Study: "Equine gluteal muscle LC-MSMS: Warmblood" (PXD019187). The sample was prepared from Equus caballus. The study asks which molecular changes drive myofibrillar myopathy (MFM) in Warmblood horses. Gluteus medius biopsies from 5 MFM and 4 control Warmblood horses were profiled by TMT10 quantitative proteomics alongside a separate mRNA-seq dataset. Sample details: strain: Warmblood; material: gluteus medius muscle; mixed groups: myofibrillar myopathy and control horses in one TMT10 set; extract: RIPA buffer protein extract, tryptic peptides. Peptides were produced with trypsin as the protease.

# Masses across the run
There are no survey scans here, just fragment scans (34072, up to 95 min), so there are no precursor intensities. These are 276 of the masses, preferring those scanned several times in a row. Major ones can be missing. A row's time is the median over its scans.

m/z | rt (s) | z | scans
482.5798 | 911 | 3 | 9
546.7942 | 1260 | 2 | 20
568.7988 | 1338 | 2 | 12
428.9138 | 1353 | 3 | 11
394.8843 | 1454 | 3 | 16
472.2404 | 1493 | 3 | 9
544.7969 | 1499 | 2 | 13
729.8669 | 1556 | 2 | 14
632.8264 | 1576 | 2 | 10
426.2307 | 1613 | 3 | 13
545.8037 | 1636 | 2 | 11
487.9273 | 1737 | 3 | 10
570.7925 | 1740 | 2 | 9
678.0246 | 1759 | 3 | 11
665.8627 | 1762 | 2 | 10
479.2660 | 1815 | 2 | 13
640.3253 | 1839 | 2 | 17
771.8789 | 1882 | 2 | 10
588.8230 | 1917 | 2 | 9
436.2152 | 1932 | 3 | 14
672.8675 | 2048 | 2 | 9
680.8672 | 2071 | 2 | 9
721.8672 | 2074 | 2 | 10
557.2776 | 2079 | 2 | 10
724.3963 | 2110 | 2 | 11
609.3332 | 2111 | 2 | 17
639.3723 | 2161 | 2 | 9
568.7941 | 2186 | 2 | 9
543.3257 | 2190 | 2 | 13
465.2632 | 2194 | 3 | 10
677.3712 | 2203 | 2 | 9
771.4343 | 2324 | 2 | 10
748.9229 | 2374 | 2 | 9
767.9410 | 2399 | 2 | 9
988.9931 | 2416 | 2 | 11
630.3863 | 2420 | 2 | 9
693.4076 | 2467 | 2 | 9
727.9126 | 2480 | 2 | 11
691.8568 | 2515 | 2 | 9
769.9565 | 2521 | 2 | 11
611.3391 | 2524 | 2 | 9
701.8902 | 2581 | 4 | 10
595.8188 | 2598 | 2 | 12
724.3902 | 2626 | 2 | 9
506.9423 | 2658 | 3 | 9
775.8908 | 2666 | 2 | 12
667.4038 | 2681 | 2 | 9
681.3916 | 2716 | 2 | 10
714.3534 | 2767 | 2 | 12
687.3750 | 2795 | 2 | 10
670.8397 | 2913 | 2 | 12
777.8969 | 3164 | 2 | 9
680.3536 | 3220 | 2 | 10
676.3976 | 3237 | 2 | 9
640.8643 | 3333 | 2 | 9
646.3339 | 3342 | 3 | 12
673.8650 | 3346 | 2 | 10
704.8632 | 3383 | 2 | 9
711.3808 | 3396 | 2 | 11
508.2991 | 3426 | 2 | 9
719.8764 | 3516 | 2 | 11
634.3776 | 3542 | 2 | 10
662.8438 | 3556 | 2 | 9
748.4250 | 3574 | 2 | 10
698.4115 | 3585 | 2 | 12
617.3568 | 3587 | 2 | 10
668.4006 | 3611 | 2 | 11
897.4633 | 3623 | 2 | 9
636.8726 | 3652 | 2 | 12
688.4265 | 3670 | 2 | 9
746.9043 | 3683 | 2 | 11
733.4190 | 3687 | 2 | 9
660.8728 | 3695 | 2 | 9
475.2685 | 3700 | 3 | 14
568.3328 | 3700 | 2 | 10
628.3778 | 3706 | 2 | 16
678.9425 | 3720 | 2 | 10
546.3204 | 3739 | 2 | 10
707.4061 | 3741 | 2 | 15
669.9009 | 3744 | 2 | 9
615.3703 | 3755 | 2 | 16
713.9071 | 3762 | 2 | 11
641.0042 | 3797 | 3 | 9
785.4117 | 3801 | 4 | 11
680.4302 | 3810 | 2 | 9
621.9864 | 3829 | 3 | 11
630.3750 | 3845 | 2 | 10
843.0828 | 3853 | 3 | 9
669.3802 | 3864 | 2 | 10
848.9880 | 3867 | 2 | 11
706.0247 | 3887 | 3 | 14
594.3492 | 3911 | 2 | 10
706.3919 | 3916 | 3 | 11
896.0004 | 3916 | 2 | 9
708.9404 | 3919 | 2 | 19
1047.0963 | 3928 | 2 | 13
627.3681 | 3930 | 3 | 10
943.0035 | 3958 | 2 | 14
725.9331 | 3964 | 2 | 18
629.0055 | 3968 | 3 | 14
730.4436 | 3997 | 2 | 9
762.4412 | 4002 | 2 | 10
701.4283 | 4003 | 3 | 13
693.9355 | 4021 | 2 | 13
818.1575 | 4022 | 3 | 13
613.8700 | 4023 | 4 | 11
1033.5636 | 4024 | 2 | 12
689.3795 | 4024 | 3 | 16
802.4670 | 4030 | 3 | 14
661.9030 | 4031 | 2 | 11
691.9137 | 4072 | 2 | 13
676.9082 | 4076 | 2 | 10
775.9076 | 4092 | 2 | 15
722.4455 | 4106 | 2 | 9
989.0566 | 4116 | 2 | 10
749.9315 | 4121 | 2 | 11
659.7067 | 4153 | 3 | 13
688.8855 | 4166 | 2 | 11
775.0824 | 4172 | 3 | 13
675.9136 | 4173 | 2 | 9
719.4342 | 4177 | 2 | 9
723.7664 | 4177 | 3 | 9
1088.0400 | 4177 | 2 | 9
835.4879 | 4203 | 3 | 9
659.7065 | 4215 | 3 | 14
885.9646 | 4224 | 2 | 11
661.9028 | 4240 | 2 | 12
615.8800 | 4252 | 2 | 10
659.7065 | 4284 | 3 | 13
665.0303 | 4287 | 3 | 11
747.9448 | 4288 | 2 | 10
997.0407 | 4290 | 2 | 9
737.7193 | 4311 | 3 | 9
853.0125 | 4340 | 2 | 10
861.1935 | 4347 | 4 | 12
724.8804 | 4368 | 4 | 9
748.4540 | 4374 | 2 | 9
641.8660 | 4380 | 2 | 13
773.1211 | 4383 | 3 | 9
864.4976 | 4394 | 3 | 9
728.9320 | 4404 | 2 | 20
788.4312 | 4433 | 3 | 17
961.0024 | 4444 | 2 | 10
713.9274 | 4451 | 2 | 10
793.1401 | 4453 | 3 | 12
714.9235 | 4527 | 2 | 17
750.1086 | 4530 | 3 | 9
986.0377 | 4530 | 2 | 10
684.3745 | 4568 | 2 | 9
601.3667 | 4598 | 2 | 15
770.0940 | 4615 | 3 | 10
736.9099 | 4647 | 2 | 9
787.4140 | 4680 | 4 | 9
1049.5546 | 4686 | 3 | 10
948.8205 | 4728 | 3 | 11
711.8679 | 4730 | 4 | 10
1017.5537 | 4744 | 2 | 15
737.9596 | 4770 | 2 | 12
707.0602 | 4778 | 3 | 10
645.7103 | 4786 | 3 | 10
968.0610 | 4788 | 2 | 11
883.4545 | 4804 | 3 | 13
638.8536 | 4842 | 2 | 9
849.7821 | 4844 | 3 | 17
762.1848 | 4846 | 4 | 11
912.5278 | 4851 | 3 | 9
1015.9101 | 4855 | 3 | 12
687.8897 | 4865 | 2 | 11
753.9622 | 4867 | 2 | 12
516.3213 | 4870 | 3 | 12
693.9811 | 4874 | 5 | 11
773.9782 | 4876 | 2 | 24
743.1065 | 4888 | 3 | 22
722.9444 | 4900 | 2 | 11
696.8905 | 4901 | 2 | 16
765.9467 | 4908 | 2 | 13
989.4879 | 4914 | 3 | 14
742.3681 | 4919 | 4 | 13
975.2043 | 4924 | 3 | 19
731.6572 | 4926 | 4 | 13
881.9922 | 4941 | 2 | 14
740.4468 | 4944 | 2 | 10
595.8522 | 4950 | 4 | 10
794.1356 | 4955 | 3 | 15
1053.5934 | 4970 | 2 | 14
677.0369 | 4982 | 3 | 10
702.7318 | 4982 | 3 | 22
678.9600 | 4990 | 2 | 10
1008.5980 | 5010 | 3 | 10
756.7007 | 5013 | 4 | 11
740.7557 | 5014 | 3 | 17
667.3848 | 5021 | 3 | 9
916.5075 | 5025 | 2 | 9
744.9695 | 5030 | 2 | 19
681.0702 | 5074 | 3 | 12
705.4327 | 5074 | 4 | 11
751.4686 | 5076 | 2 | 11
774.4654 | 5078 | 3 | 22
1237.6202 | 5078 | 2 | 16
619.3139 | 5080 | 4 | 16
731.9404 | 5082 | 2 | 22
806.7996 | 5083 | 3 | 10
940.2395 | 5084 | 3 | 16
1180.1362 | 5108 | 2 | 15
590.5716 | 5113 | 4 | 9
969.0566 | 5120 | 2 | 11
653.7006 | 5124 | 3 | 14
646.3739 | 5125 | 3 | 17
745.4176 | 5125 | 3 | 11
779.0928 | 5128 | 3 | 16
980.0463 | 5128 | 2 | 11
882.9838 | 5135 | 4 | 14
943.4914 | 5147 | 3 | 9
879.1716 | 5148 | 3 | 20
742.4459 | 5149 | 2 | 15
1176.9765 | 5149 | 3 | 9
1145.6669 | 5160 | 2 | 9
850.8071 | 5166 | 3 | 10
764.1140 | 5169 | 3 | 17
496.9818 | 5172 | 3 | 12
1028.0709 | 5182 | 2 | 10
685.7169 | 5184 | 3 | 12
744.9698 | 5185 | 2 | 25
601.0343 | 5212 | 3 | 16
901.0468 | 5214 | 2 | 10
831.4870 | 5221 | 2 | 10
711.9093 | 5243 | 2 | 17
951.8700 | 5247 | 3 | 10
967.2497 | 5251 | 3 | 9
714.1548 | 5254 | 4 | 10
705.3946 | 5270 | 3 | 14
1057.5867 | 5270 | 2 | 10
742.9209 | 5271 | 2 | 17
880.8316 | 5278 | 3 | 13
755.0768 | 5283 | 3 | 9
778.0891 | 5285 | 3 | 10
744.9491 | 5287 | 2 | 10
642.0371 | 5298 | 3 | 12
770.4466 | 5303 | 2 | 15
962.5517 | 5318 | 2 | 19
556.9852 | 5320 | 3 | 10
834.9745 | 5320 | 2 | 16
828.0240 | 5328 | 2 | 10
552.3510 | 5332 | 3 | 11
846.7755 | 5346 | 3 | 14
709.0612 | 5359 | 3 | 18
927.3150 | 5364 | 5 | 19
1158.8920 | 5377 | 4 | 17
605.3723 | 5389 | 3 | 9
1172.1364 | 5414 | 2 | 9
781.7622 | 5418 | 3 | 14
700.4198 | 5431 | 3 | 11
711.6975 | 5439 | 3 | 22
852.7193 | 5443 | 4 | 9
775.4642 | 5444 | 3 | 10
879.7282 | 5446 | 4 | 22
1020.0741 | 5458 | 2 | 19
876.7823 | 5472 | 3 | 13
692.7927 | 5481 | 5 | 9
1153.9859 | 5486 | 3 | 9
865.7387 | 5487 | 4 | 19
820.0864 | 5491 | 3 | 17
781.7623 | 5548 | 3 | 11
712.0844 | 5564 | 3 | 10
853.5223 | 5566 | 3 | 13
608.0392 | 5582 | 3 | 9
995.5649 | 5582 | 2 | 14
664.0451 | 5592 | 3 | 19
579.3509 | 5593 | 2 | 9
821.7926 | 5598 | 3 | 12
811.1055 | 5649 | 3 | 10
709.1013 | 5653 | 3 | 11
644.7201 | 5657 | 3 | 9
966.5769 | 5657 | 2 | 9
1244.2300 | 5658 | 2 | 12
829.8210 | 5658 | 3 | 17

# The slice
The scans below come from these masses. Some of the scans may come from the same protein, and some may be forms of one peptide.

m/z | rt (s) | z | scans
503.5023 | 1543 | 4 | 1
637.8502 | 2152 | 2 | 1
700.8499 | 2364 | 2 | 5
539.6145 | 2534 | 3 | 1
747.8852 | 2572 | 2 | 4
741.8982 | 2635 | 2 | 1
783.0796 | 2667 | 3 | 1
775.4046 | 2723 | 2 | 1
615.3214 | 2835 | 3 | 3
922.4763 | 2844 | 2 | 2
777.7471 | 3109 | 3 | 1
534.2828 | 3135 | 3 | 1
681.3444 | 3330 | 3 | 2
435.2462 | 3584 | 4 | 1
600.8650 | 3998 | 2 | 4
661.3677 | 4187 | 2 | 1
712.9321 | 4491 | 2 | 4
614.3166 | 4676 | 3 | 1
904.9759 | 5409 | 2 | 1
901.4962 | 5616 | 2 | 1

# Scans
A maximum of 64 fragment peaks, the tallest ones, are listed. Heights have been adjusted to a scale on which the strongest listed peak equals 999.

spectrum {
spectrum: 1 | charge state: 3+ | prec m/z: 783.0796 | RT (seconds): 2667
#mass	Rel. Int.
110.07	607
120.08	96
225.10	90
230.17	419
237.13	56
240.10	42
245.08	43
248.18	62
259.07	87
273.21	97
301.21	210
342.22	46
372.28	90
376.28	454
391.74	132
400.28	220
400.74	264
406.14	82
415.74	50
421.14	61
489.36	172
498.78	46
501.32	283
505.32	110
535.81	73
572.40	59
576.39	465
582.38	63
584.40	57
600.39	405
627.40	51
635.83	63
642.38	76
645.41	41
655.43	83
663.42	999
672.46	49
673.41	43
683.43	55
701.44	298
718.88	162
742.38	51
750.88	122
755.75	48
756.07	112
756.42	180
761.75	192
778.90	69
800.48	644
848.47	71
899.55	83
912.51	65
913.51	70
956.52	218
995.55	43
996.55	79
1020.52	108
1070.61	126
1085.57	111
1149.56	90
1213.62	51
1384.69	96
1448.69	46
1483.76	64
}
Rank 1: [TMT6plex]-AVTVTM[Oxidation]GDEQGNVHSSLK[TMT6plex]
Confidence: almost certain
Next best: none found
From: Ryanodine receptor 1 (RYR1, A0A3Q2ID92)
Fragment annotation:
| m/z | ion |
|---|---|
| 663.42 | y4 |
| 800.48 | y5 |
| 110.07 | Imm-H |
| 576.39 | y3 |
| 376.28 | y1 |
| 230.17 | cleaved tag |
| 600.39 | b4 |
| 701.44 | b5 |
| 501.32 | b3 |
| 400.74 | y5(2+) |
| 400.28 | b2 |
| 956.52 | b8-64 |
| 301.21 | b1 |
| 761.75 | p-64(3+) |
| 489.36 | y2 |
| 391.74 | y5-18(2+) |
| 1070.61 | y8 |
| 1085.57 | b9-64 |
| 1020.52 | b8 |
| 273.21 | a1 |
| 1384.69 | b12-64 |
| 1149.56 | b9 |
| 372.28 | a2 |
| 225.10 | int. HS |
| 899.55 | y6 |
| 535.81 | y8(2+) |
| 848.47 | b6 |
| 1483.76 | b13-64 |
| 582.38 | b4-18 |
| 421.14 | int. TM[Oxidation]GD |
| 572.40 | a4 |
| 237.13 | int. VH |
| 683.43 | b5-18 |
| 1213.62 | b10-64 |
| 1448.69 | b12 |
| 245.08 | int. DE |
| 645.41 | y4-18 |

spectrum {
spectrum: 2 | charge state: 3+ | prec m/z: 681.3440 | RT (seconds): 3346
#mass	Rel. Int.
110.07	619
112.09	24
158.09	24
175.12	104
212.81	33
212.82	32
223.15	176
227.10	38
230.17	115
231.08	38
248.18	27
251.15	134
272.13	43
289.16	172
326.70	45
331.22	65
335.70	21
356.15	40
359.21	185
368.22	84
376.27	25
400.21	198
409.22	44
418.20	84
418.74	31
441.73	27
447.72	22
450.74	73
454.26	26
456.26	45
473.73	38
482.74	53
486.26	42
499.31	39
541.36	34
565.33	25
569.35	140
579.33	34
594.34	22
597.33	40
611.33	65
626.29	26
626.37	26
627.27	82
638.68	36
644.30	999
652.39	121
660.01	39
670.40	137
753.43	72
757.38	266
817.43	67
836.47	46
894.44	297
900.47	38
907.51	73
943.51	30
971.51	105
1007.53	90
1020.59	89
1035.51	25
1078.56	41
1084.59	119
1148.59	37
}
Rank 1: [TMT6plex]-EPLTM[Oxidation]M[Oxidation]ALHIPEENR
Confidence: almost certain
Next best: none found
From: Ryanodine receptor 1 (RYR1, A0A3Q2ID92)
Fragment annotation:
| m/z | ion |
|---|---|
| 644.30 | y5 |
| 110.07 | Imm-H |
| 894.44 | y7 |
| 757.38 | y6 |
| 359.21 | b1 |
| 223.15 | int. LH-28 |
| 289.16 | y2 |
| 569.35 | b3 |
| 670.40 | b4 |
| 251.15 | int. LH |
| 652.39 | b4-18 |
| 1084.59 | b8-64 |
| 230.17 | cleaved tag |
| 971.51 | b7-64 |
| 175.12 | y1 |
| 1007.53 | y8 |
| 418.20 | y3 |
| 627.27 | y5-17 |
| 753.43 | b5-64 |
| 817.43 | b5 |
| 331.22 | a1 |
| 456.26 | b2 |
| 272.13 | y2-17 |
| 1078.56 | y9 |
| 356.15 | int. PEE |
| 660.01 | p-64(3+) |
| 227.10 | int. PE |
| 900.47 | b6-64 |
| 1148.59 | b8 |
| 541.36 | a3 |
| 626.29 | y5-18 |
| 1035.51 | b7 |
| 112.09 | Imm-R-17 |
| 158.09 | y1-17 |
| 447.72 | y7(2+) |

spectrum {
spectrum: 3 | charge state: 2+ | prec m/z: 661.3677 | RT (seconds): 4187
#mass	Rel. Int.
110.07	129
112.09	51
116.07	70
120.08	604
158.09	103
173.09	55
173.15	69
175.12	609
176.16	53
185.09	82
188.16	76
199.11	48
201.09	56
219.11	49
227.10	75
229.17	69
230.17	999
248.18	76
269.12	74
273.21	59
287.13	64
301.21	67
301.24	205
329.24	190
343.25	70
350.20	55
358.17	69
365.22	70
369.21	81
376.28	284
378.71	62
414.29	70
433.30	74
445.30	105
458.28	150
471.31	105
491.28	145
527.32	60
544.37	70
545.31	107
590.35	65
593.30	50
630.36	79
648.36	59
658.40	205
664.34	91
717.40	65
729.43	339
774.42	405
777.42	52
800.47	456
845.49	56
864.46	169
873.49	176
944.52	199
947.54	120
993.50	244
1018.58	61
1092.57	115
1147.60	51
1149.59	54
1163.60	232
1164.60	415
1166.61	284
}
Rank 1: [TMT6plex]-VESLAAFAER
Confidence: almost certain
Next best: none found
From: Ryanodine receptor 1 (RYR1, A0A3Q2ID92)
Fragment annotation:
| m/z | ion |
|---|---|
| 230.17 | cleaved tag |
| 175.12 | y1 |
| 120.08 | Imm-F |
| 800.47 | b6 |
| 729.43 | b5 |
| 993.50 | y9 |
| 658.40 | b4 |
| 301.24 | a1 |
| 329.24 | b1 |
| 864.46 | y8 |
| 458.28 | b2 |
| 947.54 | b7 |
| 545.31 | b3 |
| 158.09 | y1-17 |
| 664.34 | y6 |
| 358.17 | y3-17 |
| 287.13 | y2-17 |
| 1018.58 | b8 |
| 201.09 | int. AE |
| 173.09 | int. AE-28 |
| 777.42 | y7 |
| 112.09 | Imm-R-17 |
| 593.30 | y5 |
| 219.11 | int. AF |

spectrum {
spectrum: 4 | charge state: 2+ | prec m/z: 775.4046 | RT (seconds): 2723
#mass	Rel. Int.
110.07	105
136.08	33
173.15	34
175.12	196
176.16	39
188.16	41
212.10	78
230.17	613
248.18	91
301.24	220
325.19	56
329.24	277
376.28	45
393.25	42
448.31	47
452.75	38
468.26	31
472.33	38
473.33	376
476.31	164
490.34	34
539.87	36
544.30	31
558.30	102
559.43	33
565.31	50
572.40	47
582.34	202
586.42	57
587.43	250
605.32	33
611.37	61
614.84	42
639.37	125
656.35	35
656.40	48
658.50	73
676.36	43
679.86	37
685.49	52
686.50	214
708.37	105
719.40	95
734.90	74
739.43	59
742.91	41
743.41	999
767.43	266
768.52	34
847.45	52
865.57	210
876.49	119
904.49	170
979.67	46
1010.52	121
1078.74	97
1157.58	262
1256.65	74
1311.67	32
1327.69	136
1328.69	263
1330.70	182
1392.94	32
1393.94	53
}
Rank 1: [TMT6plex]-VFYQHPNLM[Oxidation]R
Confidence: almost certain
Next best: none found
From: Ryanodine receptor 1 (RYR1, A0A3Q2ID92)
Fragment annotation:
| m/z | ion |
|---|---|
| 743.41 | p-64(2+) |
| 230.17 | cleaved tag |
| 329.24 | b1 |
| 767.43 | b4 |
| 1157.58 | y9-64 |
| 301.24 | a1 |
| 582.34 | y5-64 |
| 175.12 | y1 |
| 904.49 | b5 |
| 476.31 | b2 |
| 639.37 | b3 |
| 1010.52 | y8-64 |
| 876.49 | a5 |
| 110.07 | Imm-H |
| 558.30 | b7(2+) |
| 719.40 | y6-64 |
| 611.37 | a3 |
| 739.43 | a4 |
| 325.19 | int. PNL |
| 847.45 | y7-64 |
| 448.31 | a2 |
| 614.84 | b8(2+) |
| 452.75 | b5(2+) |
| 136.08 | Imm-Y |

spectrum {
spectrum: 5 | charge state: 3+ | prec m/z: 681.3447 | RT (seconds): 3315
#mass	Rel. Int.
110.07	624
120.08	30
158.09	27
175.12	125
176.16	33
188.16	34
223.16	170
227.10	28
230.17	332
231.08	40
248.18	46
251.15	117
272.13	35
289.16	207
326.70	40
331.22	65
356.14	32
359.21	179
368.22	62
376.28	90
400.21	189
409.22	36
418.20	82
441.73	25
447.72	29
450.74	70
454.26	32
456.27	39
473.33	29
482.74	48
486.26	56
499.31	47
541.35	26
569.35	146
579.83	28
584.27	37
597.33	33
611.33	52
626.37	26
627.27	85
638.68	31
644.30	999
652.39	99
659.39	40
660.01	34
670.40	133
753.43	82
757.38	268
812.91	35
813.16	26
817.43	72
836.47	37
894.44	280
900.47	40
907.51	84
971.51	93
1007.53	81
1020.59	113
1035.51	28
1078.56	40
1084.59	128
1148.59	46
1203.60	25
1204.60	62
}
Same precursor as scan 2. Recurring here: scan 2's y2, y3, y5, y6, y7, y7(2+), y8 and y9.
Rank 1: [TMT6plex]-EPLTM[Oxidation]M[Oxidation]ALHIPEENR
Confidence: almost certain
Next best: none found
From: Ryanodine receptor 1 (RYR1, A0A3Q2ID92)
Fragment annotation:
| m/z | ion |
|---|---|
| 644.30 | y5 |
| 110.07 | Imm-H |
| 230.17 | cleaved tag |
| 894.44 | y7 |
| 757.38 | y6 |
| 289.16 | y2 |
| 359.21 | b1 |
| 223.16 | int. LH-28 |
| 569.35 | b3 |
| 670.40 | b4 |
| 1084.59 | b8-64 |
| 175.12 | y1 |
| 251.15 | int. LH |
| 652.39 | b4-18 |
| 971.51 | b7-64 |
| 627.27 | y5-17 |
| 418.20 | y3 |
| 753.43 | b5-64 |
| 1007.53 | y8 |
| 817.43 | b5 |
| 331.22 | a1 |
| 1148.59 | b8 |
| 900.47 | b6-64 |
| 1078.56 | y9 |
| 456.27 | b2 |
| 272.13 | y2-17 |
| 660.01 | p-64(3+) |
| 356.14 | int. PEE |
| 447.72 | y7(2+) |
| 227.10 | int. PE |
| 1035.51 | b7 |
| 158.09 | y1-17 |
| 541.35 | a3 |

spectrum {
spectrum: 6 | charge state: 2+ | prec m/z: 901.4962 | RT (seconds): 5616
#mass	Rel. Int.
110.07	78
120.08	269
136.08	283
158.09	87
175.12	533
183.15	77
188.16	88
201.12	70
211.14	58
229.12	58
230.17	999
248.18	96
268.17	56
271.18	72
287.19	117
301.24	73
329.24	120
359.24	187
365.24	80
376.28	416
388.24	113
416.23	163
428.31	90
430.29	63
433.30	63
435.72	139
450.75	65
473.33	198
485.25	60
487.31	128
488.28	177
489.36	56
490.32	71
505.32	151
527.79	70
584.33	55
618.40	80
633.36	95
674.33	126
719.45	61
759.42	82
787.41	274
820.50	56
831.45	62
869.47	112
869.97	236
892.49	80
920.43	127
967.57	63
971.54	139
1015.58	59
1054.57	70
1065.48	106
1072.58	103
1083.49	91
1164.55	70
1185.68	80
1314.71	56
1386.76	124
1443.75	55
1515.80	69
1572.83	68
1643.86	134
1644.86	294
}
Rank 1: [TMT6plex]-GEGGSGLLATIEEAIR
Confidence: almost certain
Next best: none found
From: Ryanodine receptor 1 (RYR1, A0A3Q2ID92)
Fragment annotation:
| m/z | ion |
|---|---|
| 230.17 | cleaved tag |
| 175.12 | y1 |
| 787.41 | b7 |
| 359.24 | y3 |
| 488.28 | y4 |
| 416.23 | b2 |
| 971.54 | b9 |
| 674.33 | b6 |
| 1386.76 | y14 |
| 287.19 | b1 |
| 388.24 | a2 |
| 1072.58 | b10 |
| 158.09 | y1-17 |
| 759.42 | a7 |
| 892.49 | p-18(2+) |
| 1185.68 | b11 |
| 271.18 | y2-17 |
| 1054.57 | b10-18 |
| 1515.80 | y15 |
| 831.45 | y7 |
| 1015.58 | y9 |
| 1314.71 | b12 |
| 1443.75 | b13 |

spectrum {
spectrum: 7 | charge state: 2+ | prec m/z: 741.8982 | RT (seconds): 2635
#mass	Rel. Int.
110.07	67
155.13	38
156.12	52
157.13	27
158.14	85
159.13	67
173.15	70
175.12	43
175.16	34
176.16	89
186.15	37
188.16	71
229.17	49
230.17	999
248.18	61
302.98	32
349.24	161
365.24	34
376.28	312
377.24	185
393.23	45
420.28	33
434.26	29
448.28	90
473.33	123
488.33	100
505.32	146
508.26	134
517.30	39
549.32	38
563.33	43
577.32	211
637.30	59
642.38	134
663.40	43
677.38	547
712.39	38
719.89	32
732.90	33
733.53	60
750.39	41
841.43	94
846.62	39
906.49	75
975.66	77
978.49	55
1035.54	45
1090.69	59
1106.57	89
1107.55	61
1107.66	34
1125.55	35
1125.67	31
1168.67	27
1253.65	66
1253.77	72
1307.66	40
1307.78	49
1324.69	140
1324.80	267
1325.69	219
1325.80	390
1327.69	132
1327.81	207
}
Rank 1: [TMT6plex]-FAEYTHEK[TMT6plex]
Confidence: almost certain
Next best: none found
From: Ryanodine receptor 1 (RYR1, A0A3Q2ID92)
Fragment annotation:
| m/z | ion |
|---|---|
| 230.17 | cleaved tag |
| 376.28 | y1 |
| 577.32 | b3 |
| 377.24 | b1 |
| 349.24 | a1 |
| 505.32 | y2 |
| 642.38 | y3 |
| 841.43 | b5 |
| 448.28 | b2 |
| 1106.57 | y7 |
| 906.49 | y5 |
| 110.07 | Imm-H |
| 978.49 | b6 |
| 549.32 | a3 |
| 420.28 | a2 |
| 732.90 | p-18(2+) |

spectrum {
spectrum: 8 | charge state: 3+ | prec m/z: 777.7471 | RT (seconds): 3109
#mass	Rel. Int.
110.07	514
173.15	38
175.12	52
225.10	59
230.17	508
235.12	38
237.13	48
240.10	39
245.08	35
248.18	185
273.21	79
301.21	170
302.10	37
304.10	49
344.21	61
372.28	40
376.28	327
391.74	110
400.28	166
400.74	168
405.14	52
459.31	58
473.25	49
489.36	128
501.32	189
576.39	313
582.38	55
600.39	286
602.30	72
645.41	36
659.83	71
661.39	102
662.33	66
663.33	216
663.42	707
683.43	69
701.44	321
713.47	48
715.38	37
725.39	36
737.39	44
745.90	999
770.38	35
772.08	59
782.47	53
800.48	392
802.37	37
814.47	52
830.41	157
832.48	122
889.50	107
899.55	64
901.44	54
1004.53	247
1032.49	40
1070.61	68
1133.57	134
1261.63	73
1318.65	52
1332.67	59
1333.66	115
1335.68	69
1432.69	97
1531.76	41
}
Compared with scan 1, this peptide measures about 16.00 Da lighter. Recurring here: scan 1's y1, y2, y3, y4, y5, y5(2+), y6 and y8. Moved by the same mass: scan 1's b6 to 832.48, b8 to 1004.53, b9 to 1133.57, b12 to 1432.69.
Rank 1: [TMT6plex]-AVTVTMGDEQGNVHSSLK[TMT6plex]
Confidence: almost certain
Next best: none found
From: Ryanodine receptor 1 (RYR1, A0A3Q2ID92)
Fragment annotation:
| m/z | ion |
|---|---|
| 663.42 | y4 |
| 110.07 | Imm-H |
| 230.17 | cleaved tag |
| 800.48 | y5 |
| 376.28 | y1 |
| 701.44 | b5 |
| 576.39 | y3 |
| 600.39 | b4 |
| 1004.53 | b8 |
| 501.32 | b3 |
| 301.21 | b1 |
| 400.74 | y5(2+) |
| 400.28 | b2 |
| 1133.57 | b9 |
| 489.36 | y2 |
| 832.48 | b6 |
| 391.74 | y5-18(2+) |
| 889.50 | b7 |
| 1432.69 | b12 |
| 273.21 | a1 |
| 1261.63 | b10 |
| 683.43 | b5-18 |
| 1070.61 | y8 |
| 899.55 | y6 |
| 225.10 | int. HS |
| 772.08 | p-17(3+) |
| 582.38 | b4-18 |
| 782.47 | y5-18 |
| 814.47 | b6-18 |
| 405.14 | int. TMGD |
| 1318.65 | b11 |
| 304.10 | int. MGD |
| 237.13 | int. VH |
| 1531.76 | b13 |
| 372.28 | a2 |
| 302.10 | int. GDE |
| 645.41 | y4-18 |
| 245.08 | int. DE |
Probably co-isolated: [TMT6plex]-NEELDAMM[Oxidation]K[TMT6plex] (2+), giving b2 473.25, b3 602.30, b4 715.38, y4 725.39, b5 830.41, b6 901.44, b7 1032.49

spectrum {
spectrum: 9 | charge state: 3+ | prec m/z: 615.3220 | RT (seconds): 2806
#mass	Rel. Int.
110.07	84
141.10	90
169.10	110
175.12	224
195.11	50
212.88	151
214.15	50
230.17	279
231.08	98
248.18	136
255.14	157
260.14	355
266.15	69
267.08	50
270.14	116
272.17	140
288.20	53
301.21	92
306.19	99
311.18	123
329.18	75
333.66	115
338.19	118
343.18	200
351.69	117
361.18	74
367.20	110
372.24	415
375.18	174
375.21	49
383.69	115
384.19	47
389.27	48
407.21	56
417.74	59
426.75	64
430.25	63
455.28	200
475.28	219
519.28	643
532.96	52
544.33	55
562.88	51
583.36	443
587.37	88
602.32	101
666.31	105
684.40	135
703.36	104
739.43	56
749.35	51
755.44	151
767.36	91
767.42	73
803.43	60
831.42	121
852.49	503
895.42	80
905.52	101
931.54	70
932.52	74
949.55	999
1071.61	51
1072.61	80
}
Rank 1: [TMT6plex]-AAM[Oxidation]M[Oxidation]TQPPATPTLPR
Confidence: almost certain
Next best: none found
From: Ryanodine receptor 1 (RYR1, A0A3Q2ID92)
Fragment annotation:
| m/z | ion |
|---|---|
| 949.55 | y9 |
| 519.28 | b3 |
| 852.49 | y8 |
| 583.36 | y5 |
| 372.24 | b2 |
| 230.17 | cleaved tag |
| 175.12 | y1 |
| 475.28 | y9(2+) |
| 455.28 | b3-64 |
| 255.14 | y2-17 |
| 755.44 | y7 |
| 272.17 | y2 |
| 684.40 | y6 |
| 831.42 | b6-64 |
| 270.14 | int. PAT |
| 169.10 | int. PA |
| 367.20 | int. PPAT |
| 666.31 | b4 |
| 703.36 | b5-64 |
| 602.32 | b4-64 |
| 301.21 | b1 |
| 767.36 | b5 |
| 141.10 | int. PA-28 |
| 895.42 | b6 |
| 932.52 | y9-17 |
| 931.54 | y9-18 |
| 266.15 | int. PPA |
| 426.75 | y8(2+) |
| 417.74 | y8-18(2+) |
| 749.35 | b5-18 |
| 195.11 | int. PP |

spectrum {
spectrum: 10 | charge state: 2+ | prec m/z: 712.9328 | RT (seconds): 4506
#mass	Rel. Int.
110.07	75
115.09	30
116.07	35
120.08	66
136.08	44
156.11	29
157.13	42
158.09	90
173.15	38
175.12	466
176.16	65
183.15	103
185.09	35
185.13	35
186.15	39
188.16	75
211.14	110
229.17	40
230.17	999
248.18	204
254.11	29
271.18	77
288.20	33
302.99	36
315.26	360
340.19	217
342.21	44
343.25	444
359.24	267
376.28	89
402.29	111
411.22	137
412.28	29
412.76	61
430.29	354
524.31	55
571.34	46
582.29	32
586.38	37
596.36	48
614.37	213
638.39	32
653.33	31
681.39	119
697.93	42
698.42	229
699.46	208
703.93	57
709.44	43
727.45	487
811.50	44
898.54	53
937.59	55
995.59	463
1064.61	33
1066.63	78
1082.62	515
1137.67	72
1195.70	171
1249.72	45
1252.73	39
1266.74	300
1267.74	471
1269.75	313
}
Rank 1: [TMT6plex]-LSPSIPLEALR
Confidence: almost certain
Next best: none found
From: Ryanodine receptor 1 (RYR1, A0A3Q2ID92)
Fragment annotation:
| m/z | ion |
|---|---|
| 230.17 | cleaved tag |
| 1082.62 | y10 |
| 727.45 | b5 |
| 175.12 | y1 |
| 995.59 | y9 |
| 343.25 | b1 |
| 315.26 | a1 |
| 430.29 | b2 |
| 359.24 | y3 |
| 698.42 | y6 |
| 340.19 | int. PLE |
| 614.37 | b4 |
| 699.46 | a5 |
| 411.22 | int. PLEA |
| 681.39 | y6-17 |
| 402.29 | a2 |
| 211.14 | int. IP |
| 183.15 | int. IP-28 |
| 158.09 | y1-17 |
| 1066.63 | b8 |
| 271.18 | y2-17 |
| 1137.67 | b9 |
| 703.93 | p-18(2+) |
| 524.31 | int. PLEAL |
| 937.59 | b7 |
| 898.54 | y8 |
| 596.36 | b4-18 |
| 811.50 | y7 |
| 342.21 | y3-17 |
| 709.44 | b5-18 |
| 157.13 | int. AL-28 |
| 586.38 | a4 |
| 185.09 | int. SP |
| 185.13 | int. AL |
| 288.20 | y2 |
| 1064.61 | y10-18 |
| 412.28 | b2-18 |

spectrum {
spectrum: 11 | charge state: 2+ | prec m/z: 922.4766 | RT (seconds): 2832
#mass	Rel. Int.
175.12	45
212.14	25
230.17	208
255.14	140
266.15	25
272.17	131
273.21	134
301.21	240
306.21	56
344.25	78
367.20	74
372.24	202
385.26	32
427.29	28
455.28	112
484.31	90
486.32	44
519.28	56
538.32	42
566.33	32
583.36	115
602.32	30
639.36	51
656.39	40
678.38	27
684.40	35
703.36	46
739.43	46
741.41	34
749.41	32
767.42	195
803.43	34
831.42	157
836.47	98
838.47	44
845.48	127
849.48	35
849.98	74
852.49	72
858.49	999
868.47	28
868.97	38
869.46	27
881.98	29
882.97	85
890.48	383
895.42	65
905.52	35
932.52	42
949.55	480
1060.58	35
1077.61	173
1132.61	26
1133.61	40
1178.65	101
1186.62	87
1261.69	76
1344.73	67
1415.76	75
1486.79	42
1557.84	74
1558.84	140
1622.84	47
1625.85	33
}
The same neutral mass as scan 9, at another charge and at about the same time. Shared peaks include that scan's b3, b6, y1, y2, y5, y6, y8 and y9.
Rank 1: [TMT6plex]-AAM[Oxidation]M[Oxidation]TQPPATPTLPR
Confidence: almost certain
Next best: none found
From: Ryanodine receptor 1 (RYR1, A0A3Q2ID92)
Fragment annotation:
| m/z | ion |
|---|---|
| 949.55 | y9 |
| 890.48 | p-64(2+) |
| 301.21 | b1 |
| 230.17 | cleaved tag |
| 372.24 | b2 |
| 1077.61 | y10 |
| 831.42 | b6-64 |
| 255.14 | y2-17 |
| 273.21 | a1 |
| 272.17 | y2 |
| 583.36 | y5 |
| 455.28 | b3-64 |
| 1178.65 | y11 |
| 344.25 | a2 |
| 1261.69 | y12-64 |
| 367.20 | int. PPAT |
| 852.49 | y8 |
| 895.42 | b6 |
| 519.28 | b3 |
| 703.36 | b5-64 |
| 175.12 | y1 |
| 932.52 | y9-17 |
| 1060.58 | y10-17 |
| 684.40 | y6 |
| 566.33 | y5-17 |
| 385.26 | y3 |
| 602.32 | b4-64 |
| 266.15 | int. PPA |

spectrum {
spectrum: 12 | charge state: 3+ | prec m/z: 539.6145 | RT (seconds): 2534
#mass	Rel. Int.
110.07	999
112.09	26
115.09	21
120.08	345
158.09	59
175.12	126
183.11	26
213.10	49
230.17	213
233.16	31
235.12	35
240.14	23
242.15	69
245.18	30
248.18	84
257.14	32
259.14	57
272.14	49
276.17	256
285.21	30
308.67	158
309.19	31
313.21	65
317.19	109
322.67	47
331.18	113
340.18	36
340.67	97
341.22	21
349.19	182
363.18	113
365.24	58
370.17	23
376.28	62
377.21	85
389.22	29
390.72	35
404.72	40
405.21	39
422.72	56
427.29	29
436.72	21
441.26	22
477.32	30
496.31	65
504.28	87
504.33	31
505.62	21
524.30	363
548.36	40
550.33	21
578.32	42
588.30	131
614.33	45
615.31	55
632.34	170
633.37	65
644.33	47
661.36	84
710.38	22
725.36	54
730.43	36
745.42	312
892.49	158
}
Rank 1: [TMT6plex]-M[Oxidation]PNHFLQVETR
Confidence: almost certain
Next best: none found
From: Ryanodine receptor 1 (RYR1, A0A3Q2ID92)
Fragment annotation:
| m/z | ion |
|---|---|
| 110.07 | Imm-H |
| 524.30 | b3-64 |
| 120.08 | Imm-F |
| 745.42 | y6 |
| 276.17 | y2 |
| 230.17 | cleaved tag |
| 632.34 | y5 |
| 892.49 | y7 |
| 588.30 | b3 |
| 175.12 | y1 |
| 363.18 | b4(2+) |
| 504.28 | y4 |
| 377.21 | b1 |
| 661.36 | b4-64 |
| 242.15 | int. LQ |
| 158.09 | y1-17 |
| 259.14 | y2-17 |
| 615.31 | y5-17 |
| 725.36 | b4 |
| 614.33 | y5-18 |
| 405.21 | y3 |
| 389.22 | int. FLQ |
| 112.09 | Imm-R-17 |
| 436.72 | b5(2+) |
| 341.22 | int. LQV |

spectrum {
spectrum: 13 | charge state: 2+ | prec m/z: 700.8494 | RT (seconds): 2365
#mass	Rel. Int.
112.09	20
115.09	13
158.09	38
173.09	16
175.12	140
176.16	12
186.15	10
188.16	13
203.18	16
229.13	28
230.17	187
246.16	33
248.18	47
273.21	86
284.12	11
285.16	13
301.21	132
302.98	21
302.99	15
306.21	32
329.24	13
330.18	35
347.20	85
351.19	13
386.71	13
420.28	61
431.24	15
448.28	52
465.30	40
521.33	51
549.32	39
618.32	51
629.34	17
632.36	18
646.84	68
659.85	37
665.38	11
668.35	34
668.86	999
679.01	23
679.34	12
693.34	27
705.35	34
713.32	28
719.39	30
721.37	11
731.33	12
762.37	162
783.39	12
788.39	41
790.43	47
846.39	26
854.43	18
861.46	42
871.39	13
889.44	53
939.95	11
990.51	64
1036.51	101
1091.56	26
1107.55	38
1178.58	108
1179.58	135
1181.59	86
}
Rank 1: [TMT6plex]-AFTM[Oxidation]SAAETAR
Confidence: almost certain
Next best: none found
From: Ryanodine receptor 1 (RYR1, A0A3Q2ID92)
Fragment annotation:
| m/z | ion |
|---|---|
| 668.86 | p-64(2+) |
| 230.17 | cleaved tag |
| 175.12 | y1 |
| 301.21 | b1 |
| 1036.51 | b8-18 |
| 273.21 | a1 |
| 347.20 | y3 |
| 990.51 | b8-64 |
| 420.28 | a2 |
| 889.44 | y9-64 |
| 448.28 | b2 |
| 618.32 | y6 |
| 521.33 | a3 |
| 790.43 | b6-64 |
| 861.46 | b7-64 |
| 788.39 | y8-64 |
| 549.32 | b3 |
| 158.09 | y1-17 |
| 330.18 | y3-17 |
| 705.35 | y7 |
| 246.16 | y2 |
| 719.39 | b5-64 |
| 229.13 | y2-17 |
| 1091.56 | b9-64 |
| 112.09 | Imm-R-17 |
| 632.36 | b4-64 |
| 854.43 | b6 |
| 783.39 | b5 |

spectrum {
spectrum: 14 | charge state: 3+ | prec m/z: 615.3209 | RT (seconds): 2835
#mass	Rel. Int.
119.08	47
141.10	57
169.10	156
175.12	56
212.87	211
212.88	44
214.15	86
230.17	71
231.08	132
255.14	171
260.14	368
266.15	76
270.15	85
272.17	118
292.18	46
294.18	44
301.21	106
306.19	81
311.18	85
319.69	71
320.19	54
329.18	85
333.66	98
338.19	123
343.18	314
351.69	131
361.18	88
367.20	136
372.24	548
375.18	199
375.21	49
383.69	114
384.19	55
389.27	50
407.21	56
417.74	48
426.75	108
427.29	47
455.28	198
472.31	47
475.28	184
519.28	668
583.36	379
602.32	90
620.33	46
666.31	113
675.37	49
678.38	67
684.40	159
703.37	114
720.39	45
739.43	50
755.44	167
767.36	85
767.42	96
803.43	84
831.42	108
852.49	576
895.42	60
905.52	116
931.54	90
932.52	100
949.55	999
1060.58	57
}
Same neutral mass as scan 11, in a different charge state and at about the same time. Recurring here: that scan's b3, b6, y1, y2, y5, y6, y8 and y9.
Rank 1: [TMT6plex]-AAM[Oxidation]M[Oxidation]TQPPATPTLPR
Confidence: almost certain
Next best: none found
From: Ryanodine receptor 1 (RYR1, A0A3Q2ID92)
Fragment annotation:
| m/z | ion |
|---|---|
| 949.55 | y9 |
| 519.28 | b3 |
| 852.49 | y8 |
| 372.24 | b2 |
| 583.36 | y5 |
| 455.28 | b3-64 |
| 475.28 | y9(2+) |
| 255.14 | y2-17 |
| 755.44 | y7 |
| 684.40 | y6 |
| 169.10 | int. PA |
| 367.20 | int. PPAT |
| 272.17 | y2 |
| 703.37 | b5-64 |
| 666.31 | b4 |
| 831.42 | b6-64 |
| 426.75 | y8(2+) |
| 301.21 | b1 |
| 932.52 | y9-17 |
| 931.54 | y9-18 |
| 602.32 | b4-64 |
| 767.36 | b5 |
| 270.15 | int. PAT |
| 266.15 | int. PPA |
| 230.17 | cleaved tag |
| 895.42 | b6 |
| 141.10 | int. PA-28 |
| 1060.58 | y10-17 |
| 175.12 | y1 |
| 417.74 | y8-18(2+) |
| 292.18 | y5(2+) |

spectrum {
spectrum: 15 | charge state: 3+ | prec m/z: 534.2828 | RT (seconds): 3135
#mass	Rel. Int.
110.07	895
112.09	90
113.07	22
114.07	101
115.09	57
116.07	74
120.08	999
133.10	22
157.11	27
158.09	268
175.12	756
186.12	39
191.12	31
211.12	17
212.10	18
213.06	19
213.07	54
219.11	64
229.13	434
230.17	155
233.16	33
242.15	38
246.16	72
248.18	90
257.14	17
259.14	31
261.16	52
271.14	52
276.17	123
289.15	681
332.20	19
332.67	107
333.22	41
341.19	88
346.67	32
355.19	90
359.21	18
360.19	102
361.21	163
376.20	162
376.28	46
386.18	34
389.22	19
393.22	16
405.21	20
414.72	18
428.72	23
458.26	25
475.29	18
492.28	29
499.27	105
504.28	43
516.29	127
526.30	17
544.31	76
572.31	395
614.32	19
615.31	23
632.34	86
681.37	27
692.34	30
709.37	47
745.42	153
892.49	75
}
Compared with scan 12, the neutral mass is about 16.00 Da lighter. Shared peaks include scan 12's y1, y2, y3, y4, y5, y6 and y7. Moved by the same mass, divided by the ion's charge: scan 12's b1 to 361.21, b3 to 572.31, b4 to 709.37, b4(2+) to 355.19, b5(2+) to 428.72.
Rank 1: [TMT6plex]-MPNHFLQVETR
Confidence: almost certain
Next best: none found
From: Ryanodine receptor 1 (RYR1, A0A3Q2ID92)
Fragment annotation:
| m/z | ion |
|---|---|
| 120.08 | Imm-F |
| 110.07 | Imm-H |
| 175.12 | y1 |
| 572.31 | b3 |
| 158.09 | y1-17 |
| 361.21 | b1 |
| 230.17 | cleaved tag |
| 745.42 | y6 |
| 276.17 | y2 |
| 355.19 | b4(2+) |
| 112.09 | Imm-R-17 |
| 632.34 | y5 |
| 544.31 | a3 |
| 892.49 | y7 |
| 261.16 | int. FL |
| 709.37 | b4 |
| 504.28 | y4 |
| 333.22 | a1 |
| 242.15 | int. LQ |
| 233.16 | int. FL-28 |
| 346.67 | b4-17(2+) |
| 259.14 | y2-17 |
| 692.34 | b4-17 |
| 681.37 | a4 |
| 157.11 | y1-18 |
| 458.26 | b2 |
| 428.72 | b5(2+) |
| 615.31 | y5-17 |
| 405.21 | y3 |
| 389.22 | int. FLQ |
| 614.32 | y5-18 |
| 212.10 | int. PN |

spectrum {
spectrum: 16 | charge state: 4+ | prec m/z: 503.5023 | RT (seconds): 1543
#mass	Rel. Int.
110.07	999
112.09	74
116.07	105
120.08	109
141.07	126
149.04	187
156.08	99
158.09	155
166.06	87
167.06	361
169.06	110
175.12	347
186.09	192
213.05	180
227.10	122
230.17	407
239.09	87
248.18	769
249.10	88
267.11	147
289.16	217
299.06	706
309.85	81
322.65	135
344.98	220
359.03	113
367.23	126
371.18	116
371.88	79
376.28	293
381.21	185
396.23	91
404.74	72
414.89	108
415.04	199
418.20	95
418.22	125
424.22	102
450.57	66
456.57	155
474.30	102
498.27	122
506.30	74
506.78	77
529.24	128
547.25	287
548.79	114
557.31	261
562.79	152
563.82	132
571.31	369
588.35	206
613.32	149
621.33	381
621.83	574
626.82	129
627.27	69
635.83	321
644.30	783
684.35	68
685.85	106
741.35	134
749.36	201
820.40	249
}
Rank 1: [TMT6plex]-RREHFGEEPPEENR
Confidence: almost certain
Next best: none found
From: Ryanodine receptor 1 (RYR1, A0A3Q2ID92)
Fragment annotation:
| m/z | ion |
|---|---|
| 110.07 | Imm-H |
| 644.30 | y5 |
| 230.17 | cleaved tag |
| 571.31 | b7(2+) |
| 175.12 | y1 |
| 635.83 | b8(2+) |
| 547.25 | y4 |
| 289.16 | y2 |
| 381.21 | b7(3+) |
| 456.57 | b9(3+) |
| 158.09 | y1-17 |
| 562.79 | b7-17(2+) |
| 267.11 | int. EH |
| 322.65 | y5(2+) |
| 741.35 | y6 |
| 626.82 | b8-18(2+) |
| 529.24 | y4-18 |
| 227.10 | int. EP |
| 498.27 | b6-17(2+) |
| 371.18 | y6(2+) |
| 120.08 | Imm-F |
| 424.22 | b8(3+) |
| 418.20 | y3 |
| 396.23 | b4-17(2+) |
| 249.10 | int. EH-18 |
| 506.78 | b6(2+) |
| 112.09 | Imm-R-17 |
| 404.74 | b4(2+) |
| 627.27 | y5-17 |
| 684.35 | b9(2+) |

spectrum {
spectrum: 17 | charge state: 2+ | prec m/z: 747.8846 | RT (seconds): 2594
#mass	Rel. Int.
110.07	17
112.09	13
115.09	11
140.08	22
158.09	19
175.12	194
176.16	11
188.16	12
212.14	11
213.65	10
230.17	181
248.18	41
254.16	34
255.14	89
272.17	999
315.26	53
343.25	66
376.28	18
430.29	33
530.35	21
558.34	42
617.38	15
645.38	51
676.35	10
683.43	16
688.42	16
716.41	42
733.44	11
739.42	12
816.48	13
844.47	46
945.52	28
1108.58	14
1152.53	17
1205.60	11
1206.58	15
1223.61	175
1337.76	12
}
Rank 1: [TMT6plex]-ISQSAQTYDPR
Confidence: almost certain
Next best: none found
From: Ryanodine receptor 1 (RYR1, A0A3Q2ID92)
Fragment annotation:
| m/z | ion |
|---|---|
| 272.17 | y2 |
| 175.12 | y1 |
| 230.17 | cleaved tag |
| 1223.61 | b9 |
| 255.14 | y2-17 |
| 343.25 | b1 |
| 315.26 | a1 |
| 645.38 | b4 |
| 844.47 | b6 |
| 716.41 | b5 |
| 558.34 | b3 |
| 254.16 | y2-18 |
| 430.29 | b2 |
| 945.52 | b7 |
| 530.35 | a3 |
| 158.09 | y1-17 |
| 1152.53 | y10 |
| 688.42 | a5 |
| 1206.58 | b9-17 |
| 617.38 | a4 |
| 1108.58 | b8 |
| 816.48 | a6 |
| 112.09 | Imm-R-17 |
| 1205.60 | b9-18 |

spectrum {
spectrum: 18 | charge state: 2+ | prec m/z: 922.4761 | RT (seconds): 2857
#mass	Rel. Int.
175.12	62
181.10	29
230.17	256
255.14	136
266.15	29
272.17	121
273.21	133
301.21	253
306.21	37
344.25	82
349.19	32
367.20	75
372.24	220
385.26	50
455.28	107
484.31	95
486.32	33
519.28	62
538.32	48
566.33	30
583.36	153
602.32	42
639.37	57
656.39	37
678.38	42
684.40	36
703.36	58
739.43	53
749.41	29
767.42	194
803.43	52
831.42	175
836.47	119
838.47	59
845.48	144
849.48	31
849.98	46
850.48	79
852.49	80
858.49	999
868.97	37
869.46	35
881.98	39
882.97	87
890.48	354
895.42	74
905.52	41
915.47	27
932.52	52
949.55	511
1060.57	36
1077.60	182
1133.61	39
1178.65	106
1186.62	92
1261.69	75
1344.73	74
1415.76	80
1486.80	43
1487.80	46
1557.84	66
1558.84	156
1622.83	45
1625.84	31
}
Same precursor as scan 11 and at about the same time. The peaks in common include that scan's y2, y3, y5, y6, y8, y9, y10 and y11.
Rank 1: [TMT6plex]-AAM[Oxidation]M[Oxidation]TQPPATPTLPR
Confidence: almost certain
Next best: none found
From: Ryanodine receptor 1 (RYR1, A0A3Q2ID92)
Fragment annotation:
| m/z | ion |
|---|---|
| 949.55 | y9 |
| 890.48 | p-64(2+) |
| 230.17 | cleaved tag |
| 301.21 | b1 |
| 372.24 | b2 |
| 1077.60 | y10 |
| 831.42 | b6-64 |
| 583.36 | y5 |
| 255.14 | y2-17 |
| 273.21 | a1 |
| 272.17 | y2 |
| 455.28 | b3-64 |
| 1178.65 | y11 |
| 344.25 | a2 |
| 852.49 | y8 |
| 1261.69 | y12-64 |
| 367.20 | int. PPAT |
| 895.42 | b6 |
| 175.12 | y1 |
| 519.28 | b3 |
| 703.36 | b5-64 |
| 932.52 | y9-17 |
| 385.26 | y3 |
| 602.32 | b4-64 |
| 684.40 | y6 |
| 1060.57 | y10-17 |
| 566.33 | y5-17 |
| 266.15 | int. PPA |

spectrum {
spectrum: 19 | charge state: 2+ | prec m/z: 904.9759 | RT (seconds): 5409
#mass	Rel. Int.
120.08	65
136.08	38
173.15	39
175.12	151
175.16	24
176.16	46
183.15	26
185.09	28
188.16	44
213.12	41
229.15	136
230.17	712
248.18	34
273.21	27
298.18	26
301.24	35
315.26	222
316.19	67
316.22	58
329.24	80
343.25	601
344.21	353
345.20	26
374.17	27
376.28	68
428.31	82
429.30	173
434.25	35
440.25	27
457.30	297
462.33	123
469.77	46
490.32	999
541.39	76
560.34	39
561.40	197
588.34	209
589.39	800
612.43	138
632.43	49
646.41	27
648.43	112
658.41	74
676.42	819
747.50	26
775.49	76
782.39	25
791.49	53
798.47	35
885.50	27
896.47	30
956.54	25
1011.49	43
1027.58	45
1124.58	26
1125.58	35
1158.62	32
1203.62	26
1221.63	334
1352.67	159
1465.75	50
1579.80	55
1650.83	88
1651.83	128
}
Rank 1: [TMT6plex]-NIMPLSAAMFLSER
Confidence: almost certain
Next best: none found
From: Ryanodine receptor 1 (RYR1, A0A3Q2ID92)
Fragment annotation:
| m/z | ion |
|---|---|
| 230.17 | cleaved tag |
| 344.21 | b1 |
| 1221.63 | y11 |
| 457.30 | b2 |
| 588.34 | b3 |
| 429.30 | a2 |
| 1352.67 | y12 |
| 175.12 | y1 |
| 120.08 | Imm-F |
| 316.22 | a1 |
| 1465.75 | y13 |
| 1027.58 | b8 |
| 1011.49 | y9 |
| 560.34 | a3 |
| 798.47 | b5 |
| 1125.58 | y10 isotope |
| 1158.62 | b9 |
| 896.47 | p-17(2+) |
| 885.50 | b6 |
| 374.17 | y3-17 |
| 440.25 | int. PLSAA |
| 298.18 | int. PLS |
| 1203.62 | y11-18 |
| 1124.58 | y10 |
| 782.39 | y6 |
| 956.54 | b7 |

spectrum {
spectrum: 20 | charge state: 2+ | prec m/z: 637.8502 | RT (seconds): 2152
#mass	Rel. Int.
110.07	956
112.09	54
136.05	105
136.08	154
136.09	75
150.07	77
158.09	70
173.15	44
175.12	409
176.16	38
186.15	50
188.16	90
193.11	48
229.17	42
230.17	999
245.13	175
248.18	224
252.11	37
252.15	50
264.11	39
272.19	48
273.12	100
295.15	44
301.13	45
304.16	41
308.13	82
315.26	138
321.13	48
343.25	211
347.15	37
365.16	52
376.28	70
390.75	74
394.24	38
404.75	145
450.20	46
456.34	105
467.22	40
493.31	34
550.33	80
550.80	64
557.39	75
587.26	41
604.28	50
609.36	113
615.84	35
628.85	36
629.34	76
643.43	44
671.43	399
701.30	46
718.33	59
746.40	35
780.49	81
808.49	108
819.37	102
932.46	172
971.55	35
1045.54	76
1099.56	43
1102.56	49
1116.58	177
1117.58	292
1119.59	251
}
Rank 1: [TMT6plex]-LLTNHYER
Confidence: almost certain
Next best: none found
From: Ryanodine receptor 1 (RYR1, A0A3Q2ID92)
Fragment annotation:
| m/z | ion |
|---|---|
| 230.17 | cleaved tag |
| 110.07 | Imm-H |
| 175.12 | y1 |
| 671.43 | b4 |
| 343.25 | b1 |
| 932.46 | y7 |
| 136.08 | Imm-Y |
| 404.75 | b5(2+) |
| 315.26 | a1 |
| 808.49 | b5 |
| 456.34 | b2 |
| 819.37 | y6 |
| 780.49 | a5 |
| 629.34 | p-17(2+) |
| 557.39 | b3 |
| 158.09 | y1-17 |
| 550.80 | b7(2+) |
| 718.33 | y5 |
| 112.09 | Imm-R-17 |
| 604.28 | y4 |
| 701.30 | y5-17 |
| 450.20 | y3-17 |
| 301.13 | int. HY |
| 643.43 | a4 |
| 304.16 | y2 |
| 587.26 | y4-17 |
| 467.22 | y3 |
| 252.11 | int. NH |
| 628.85 | p-18(2+) |
| 971.55 | b6 |

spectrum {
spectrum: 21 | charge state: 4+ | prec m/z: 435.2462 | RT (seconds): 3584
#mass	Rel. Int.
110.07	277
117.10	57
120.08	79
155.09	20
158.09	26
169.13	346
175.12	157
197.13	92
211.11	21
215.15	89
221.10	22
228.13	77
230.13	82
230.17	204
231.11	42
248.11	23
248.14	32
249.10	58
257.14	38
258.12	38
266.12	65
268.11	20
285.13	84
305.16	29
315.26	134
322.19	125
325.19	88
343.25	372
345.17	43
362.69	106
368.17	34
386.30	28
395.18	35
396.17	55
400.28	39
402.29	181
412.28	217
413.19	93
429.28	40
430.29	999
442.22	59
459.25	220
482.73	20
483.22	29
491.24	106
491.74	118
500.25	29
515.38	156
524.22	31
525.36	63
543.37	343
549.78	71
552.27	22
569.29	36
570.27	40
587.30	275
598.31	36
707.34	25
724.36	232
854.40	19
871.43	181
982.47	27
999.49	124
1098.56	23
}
Rank 1: [TMT6plex]-LSLPVQFHQHFR
Confidence: almost certain
Next best: none found
From: Ryanodine receptor 1 (RYR1, A0A3Q2ID92)
Fragment annotation:
| m/z | ion |
|---|---|
| 430.29 | b2 |
| 343.25 | b1 |
| 169.13 | int. PV-28 |
| 543.37 | b3 |
| 110.07 | Imm-H |
| 587.30 | y4 |
| 724.36 | y5 |
| 459.25 | y3 |
| 412.28 | b2-18 |
| 230.17 | cleaved tag |
| 402.29 | a2 |
| 871.43 | y6 |
| 175.12 | y1 |
| 515.38 | a3 |
| 315.26 | a1 |
| 322.19 | y2 |
| 999.49 | y7 |
| 491.74 | y7-17(2+) |
| 362.69 | y5(2+) |
| 413.19 | int. QFH |
| 197.13 | int. PV |
| 325.19 | int. PVQ |
| 285.13 | int. FH |
| 230.13 | y3(2+) |
| 120.08 | Imm-F |
| 228.13 | int. VQ |
| 549.78 | y8(2+) |
| 266.12 | int. HQ |
| 525.36 | b3-18 |
| 442.22 | y3-17 |
| 570.27 | y4-17 |
| 257.14 | int. FH-28 |
| 569.29 | y4-18 |
| 598.31 | y9(2+) |
| 305.16 | y2-17 |
| 500.25 | y7(2+) |
| 982.47 | y7-17 |
| 158.09 | y1-17 |
| 707.34 | y5-17 |
| 1098.56 | y8 |
| 854.40 | y6-17 |

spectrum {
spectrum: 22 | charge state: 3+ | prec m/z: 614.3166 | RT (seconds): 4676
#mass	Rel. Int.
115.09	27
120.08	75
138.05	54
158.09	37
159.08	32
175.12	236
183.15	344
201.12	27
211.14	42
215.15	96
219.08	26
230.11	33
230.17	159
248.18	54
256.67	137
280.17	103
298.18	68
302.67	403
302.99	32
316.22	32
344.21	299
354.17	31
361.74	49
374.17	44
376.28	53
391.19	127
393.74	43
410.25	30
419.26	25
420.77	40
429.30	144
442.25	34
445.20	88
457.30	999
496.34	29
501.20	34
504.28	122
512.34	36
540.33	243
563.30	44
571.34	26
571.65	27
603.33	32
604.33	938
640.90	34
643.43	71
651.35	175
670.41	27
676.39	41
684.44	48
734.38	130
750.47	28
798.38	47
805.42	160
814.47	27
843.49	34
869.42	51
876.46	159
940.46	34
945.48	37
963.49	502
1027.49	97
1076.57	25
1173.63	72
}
Compared with scan 19, this peptide measures about 31.99 Da heavier. Shared peaks include that scan's b1, b2 and y1.
Rank 1: [TMT6plex]-NIM[Oxidation]PLSAAM[Oxidation]FLSER
Confidence: almost certain
Next best: none found
From: Ryanodine receptor 1 (RYR1, A0A3Q2ID92)
Fragment annotation:
| m/z | ion |
|---|---|
| 457.30 | b2 |
| 604.33 | b3 |
| 963.49 | y9-64 |
| 183.15 | int. PL-28 |
| 344.21 | b1 |
| 540.33 | b3-64 |
| 175.12 | y1 |
| 651.35 | y5 |
| 805.42 | y7-64 |
| 876.46 | y8-64 |
| 230.17 | cleaved tag |
| 429.30 | a2 |
| 734.38 | y6-64 |
| 391.19 | y3 |
| 504.28 | y4 |
| 280.17 | int. PLS-18 |
| 1027.49 | y9 |
| 120.08 | Imm-F |
| 1173.63 | y11-64 |
| 298.18 | int. PLS |
| 869.42 | y7 |
| 798.38 | y6 |
| 374.17 | y3-17 |
| 211.14 | int. PL |
| 158.09 | y1-17 |
| 940.46 | y8 |
| 230.11 | int. SAA |
| 316.22 | a1 |
| 159.08 | int. SA |
| 750.47 | b5-64 |
| 814.47 | b5 |
| 201.12 | int. LS |
| 219.08 | int. AM[Oxidation] |
| 1076.57 | y10-64 |

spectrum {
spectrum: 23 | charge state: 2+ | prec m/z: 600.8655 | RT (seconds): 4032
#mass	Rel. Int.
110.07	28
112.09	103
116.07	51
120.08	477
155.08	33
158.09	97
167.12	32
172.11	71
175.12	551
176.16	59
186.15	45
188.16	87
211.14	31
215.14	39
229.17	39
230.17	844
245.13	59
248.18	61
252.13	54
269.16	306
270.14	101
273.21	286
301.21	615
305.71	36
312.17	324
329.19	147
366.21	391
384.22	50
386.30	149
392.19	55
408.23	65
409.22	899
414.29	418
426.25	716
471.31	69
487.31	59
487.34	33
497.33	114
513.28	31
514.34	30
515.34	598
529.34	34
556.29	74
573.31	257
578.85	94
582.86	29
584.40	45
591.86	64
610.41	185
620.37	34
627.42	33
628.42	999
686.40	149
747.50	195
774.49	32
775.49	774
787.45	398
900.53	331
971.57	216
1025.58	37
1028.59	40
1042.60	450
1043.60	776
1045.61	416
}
Rank 1: [TMT6plex]-AITLFPPGR
Confidence: almost certain
Next best: none found
From: Ryanodine receptor 1 (RYR1, A0A3Q2ID92)
Fragment annotation:
| m/z | ion |
|---|---|
| 628.42 | b4 |
| 409.22 | y4-17 |
| 230.17 | cleaved tag |
| 775.49 | b5 |
| 426.25 | y4 |
| 301.21 | b1 |
| 515.34 | b3 |
| 175.12 | y1 |
| 120.08 | Imm-F |
| 414.29 | b2 |
| 787.45 | y7 |
| 900.53 | y8 |
| 312.17 | y3-17 |
| 273.21 | a1 |
| 573.31 | y5 |
| 747.50 | a5 |
| 610.41 | b4-18 |
| 386.30 | a2 |
| 686.40 | y6 |
| 329.19 | y3 |
| 497.33 | b3-18 |
| 112.09 | Imm-R-17 |
| 158.09 | y1-17 |
| 556.29 | y5-17 |
| 408.23 | y4-18 |
| 591.86 | p-18(2+) |
| 245.13 | int. FP |
| 252.13 | int. PPG |
| 215.14 | int. IT |
| 487.34 | a3 |
| 155.08 | int. PG |

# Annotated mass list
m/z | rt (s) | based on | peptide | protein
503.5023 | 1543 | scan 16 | [TMT6plex]-RREHFGEEPPEENR | RYR1
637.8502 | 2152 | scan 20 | [TMT6plex]-LLTNHYER | RYR1
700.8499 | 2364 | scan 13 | [TMT6plex]-AFTM[Oxidation]SAAETAR | RYR1
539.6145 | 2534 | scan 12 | [TMT6plex]-M[Oxidation]PNHFLQVETR | RYR1
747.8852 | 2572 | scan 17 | [TMT6plex]-ISQSAQTYDPR | RYR1
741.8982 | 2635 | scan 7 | [TMT6plex]-FAEYTHEK[TMT6plex] | RYR1
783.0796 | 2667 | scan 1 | [TMT6plex]-AVTVTM[Oxidation]GDEQGNVHSSLK[TMT6plex] | RYR1
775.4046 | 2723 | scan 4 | [TMT6plex]-VFYQHPNLM[Oxidation]R | RYR1
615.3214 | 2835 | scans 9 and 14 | [TMT6plex]-AAM[Oxidation]M[Oxidation]TQPPATPTLPR | RYR1
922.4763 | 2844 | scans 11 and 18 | [TMT6plex]-AAM[Oxidation]M[Oxidation]TQPPATPTLPR | RYR1
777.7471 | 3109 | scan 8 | [TMT6plex]-AVTVTMGDEQGNVHSSLK[TMT6plex] | RYR1
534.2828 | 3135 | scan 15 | [TMT6plex]-MPNHFLQVETR | RYR1
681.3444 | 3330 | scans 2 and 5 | [TMT6plex]-EPLTM[Oxidation]M[Oxidation]ALHIPEENR | RYR1
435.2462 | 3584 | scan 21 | [TMT6plex]-LSLPVQFHQHFR | RYR1
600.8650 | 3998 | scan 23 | [TMT6plex]-AITLFPPGR | RYR1
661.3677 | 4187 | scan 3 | [TMT6plex]-VESLAAFAER | RYR1
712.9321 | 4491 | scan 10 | [TMT6plex]-LSPSIPLEALR | RYR1
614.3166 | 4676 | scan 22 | [TMT6plex]-NIM[Oxidation]PLSAAM[Oxidation]FLSER | RYR1
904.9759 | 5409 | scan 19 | [TMT6plex]-NIMPLSAAMFLSER | RYR1
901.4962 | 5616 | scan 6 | [TMT6plex]-GEGGSGLLATIEEAIR | RYR1

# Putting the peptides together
- Scans 1, 2, 3, 4, 5, 6, 7, 8, 9, 10, 11, 12, 13, 14, 15, 16, 17, 18, 19, 20, 21, 22 and 23: 16 peptides of Ryanodine receptor 1 (RYR1, A0A3Q2ID92). These scans cover residues 1291-1302, 1396-1410, 1471-1488, 1571-1584, 1608-1618, 1632-1646, 1744-1752, 1799-1809, 1956-1965, 1984-1994, 2191-2200, 2371-2386, 2403-2416, 2644-2651, 2759-2766 and 2843-2853 of its 5038 residues.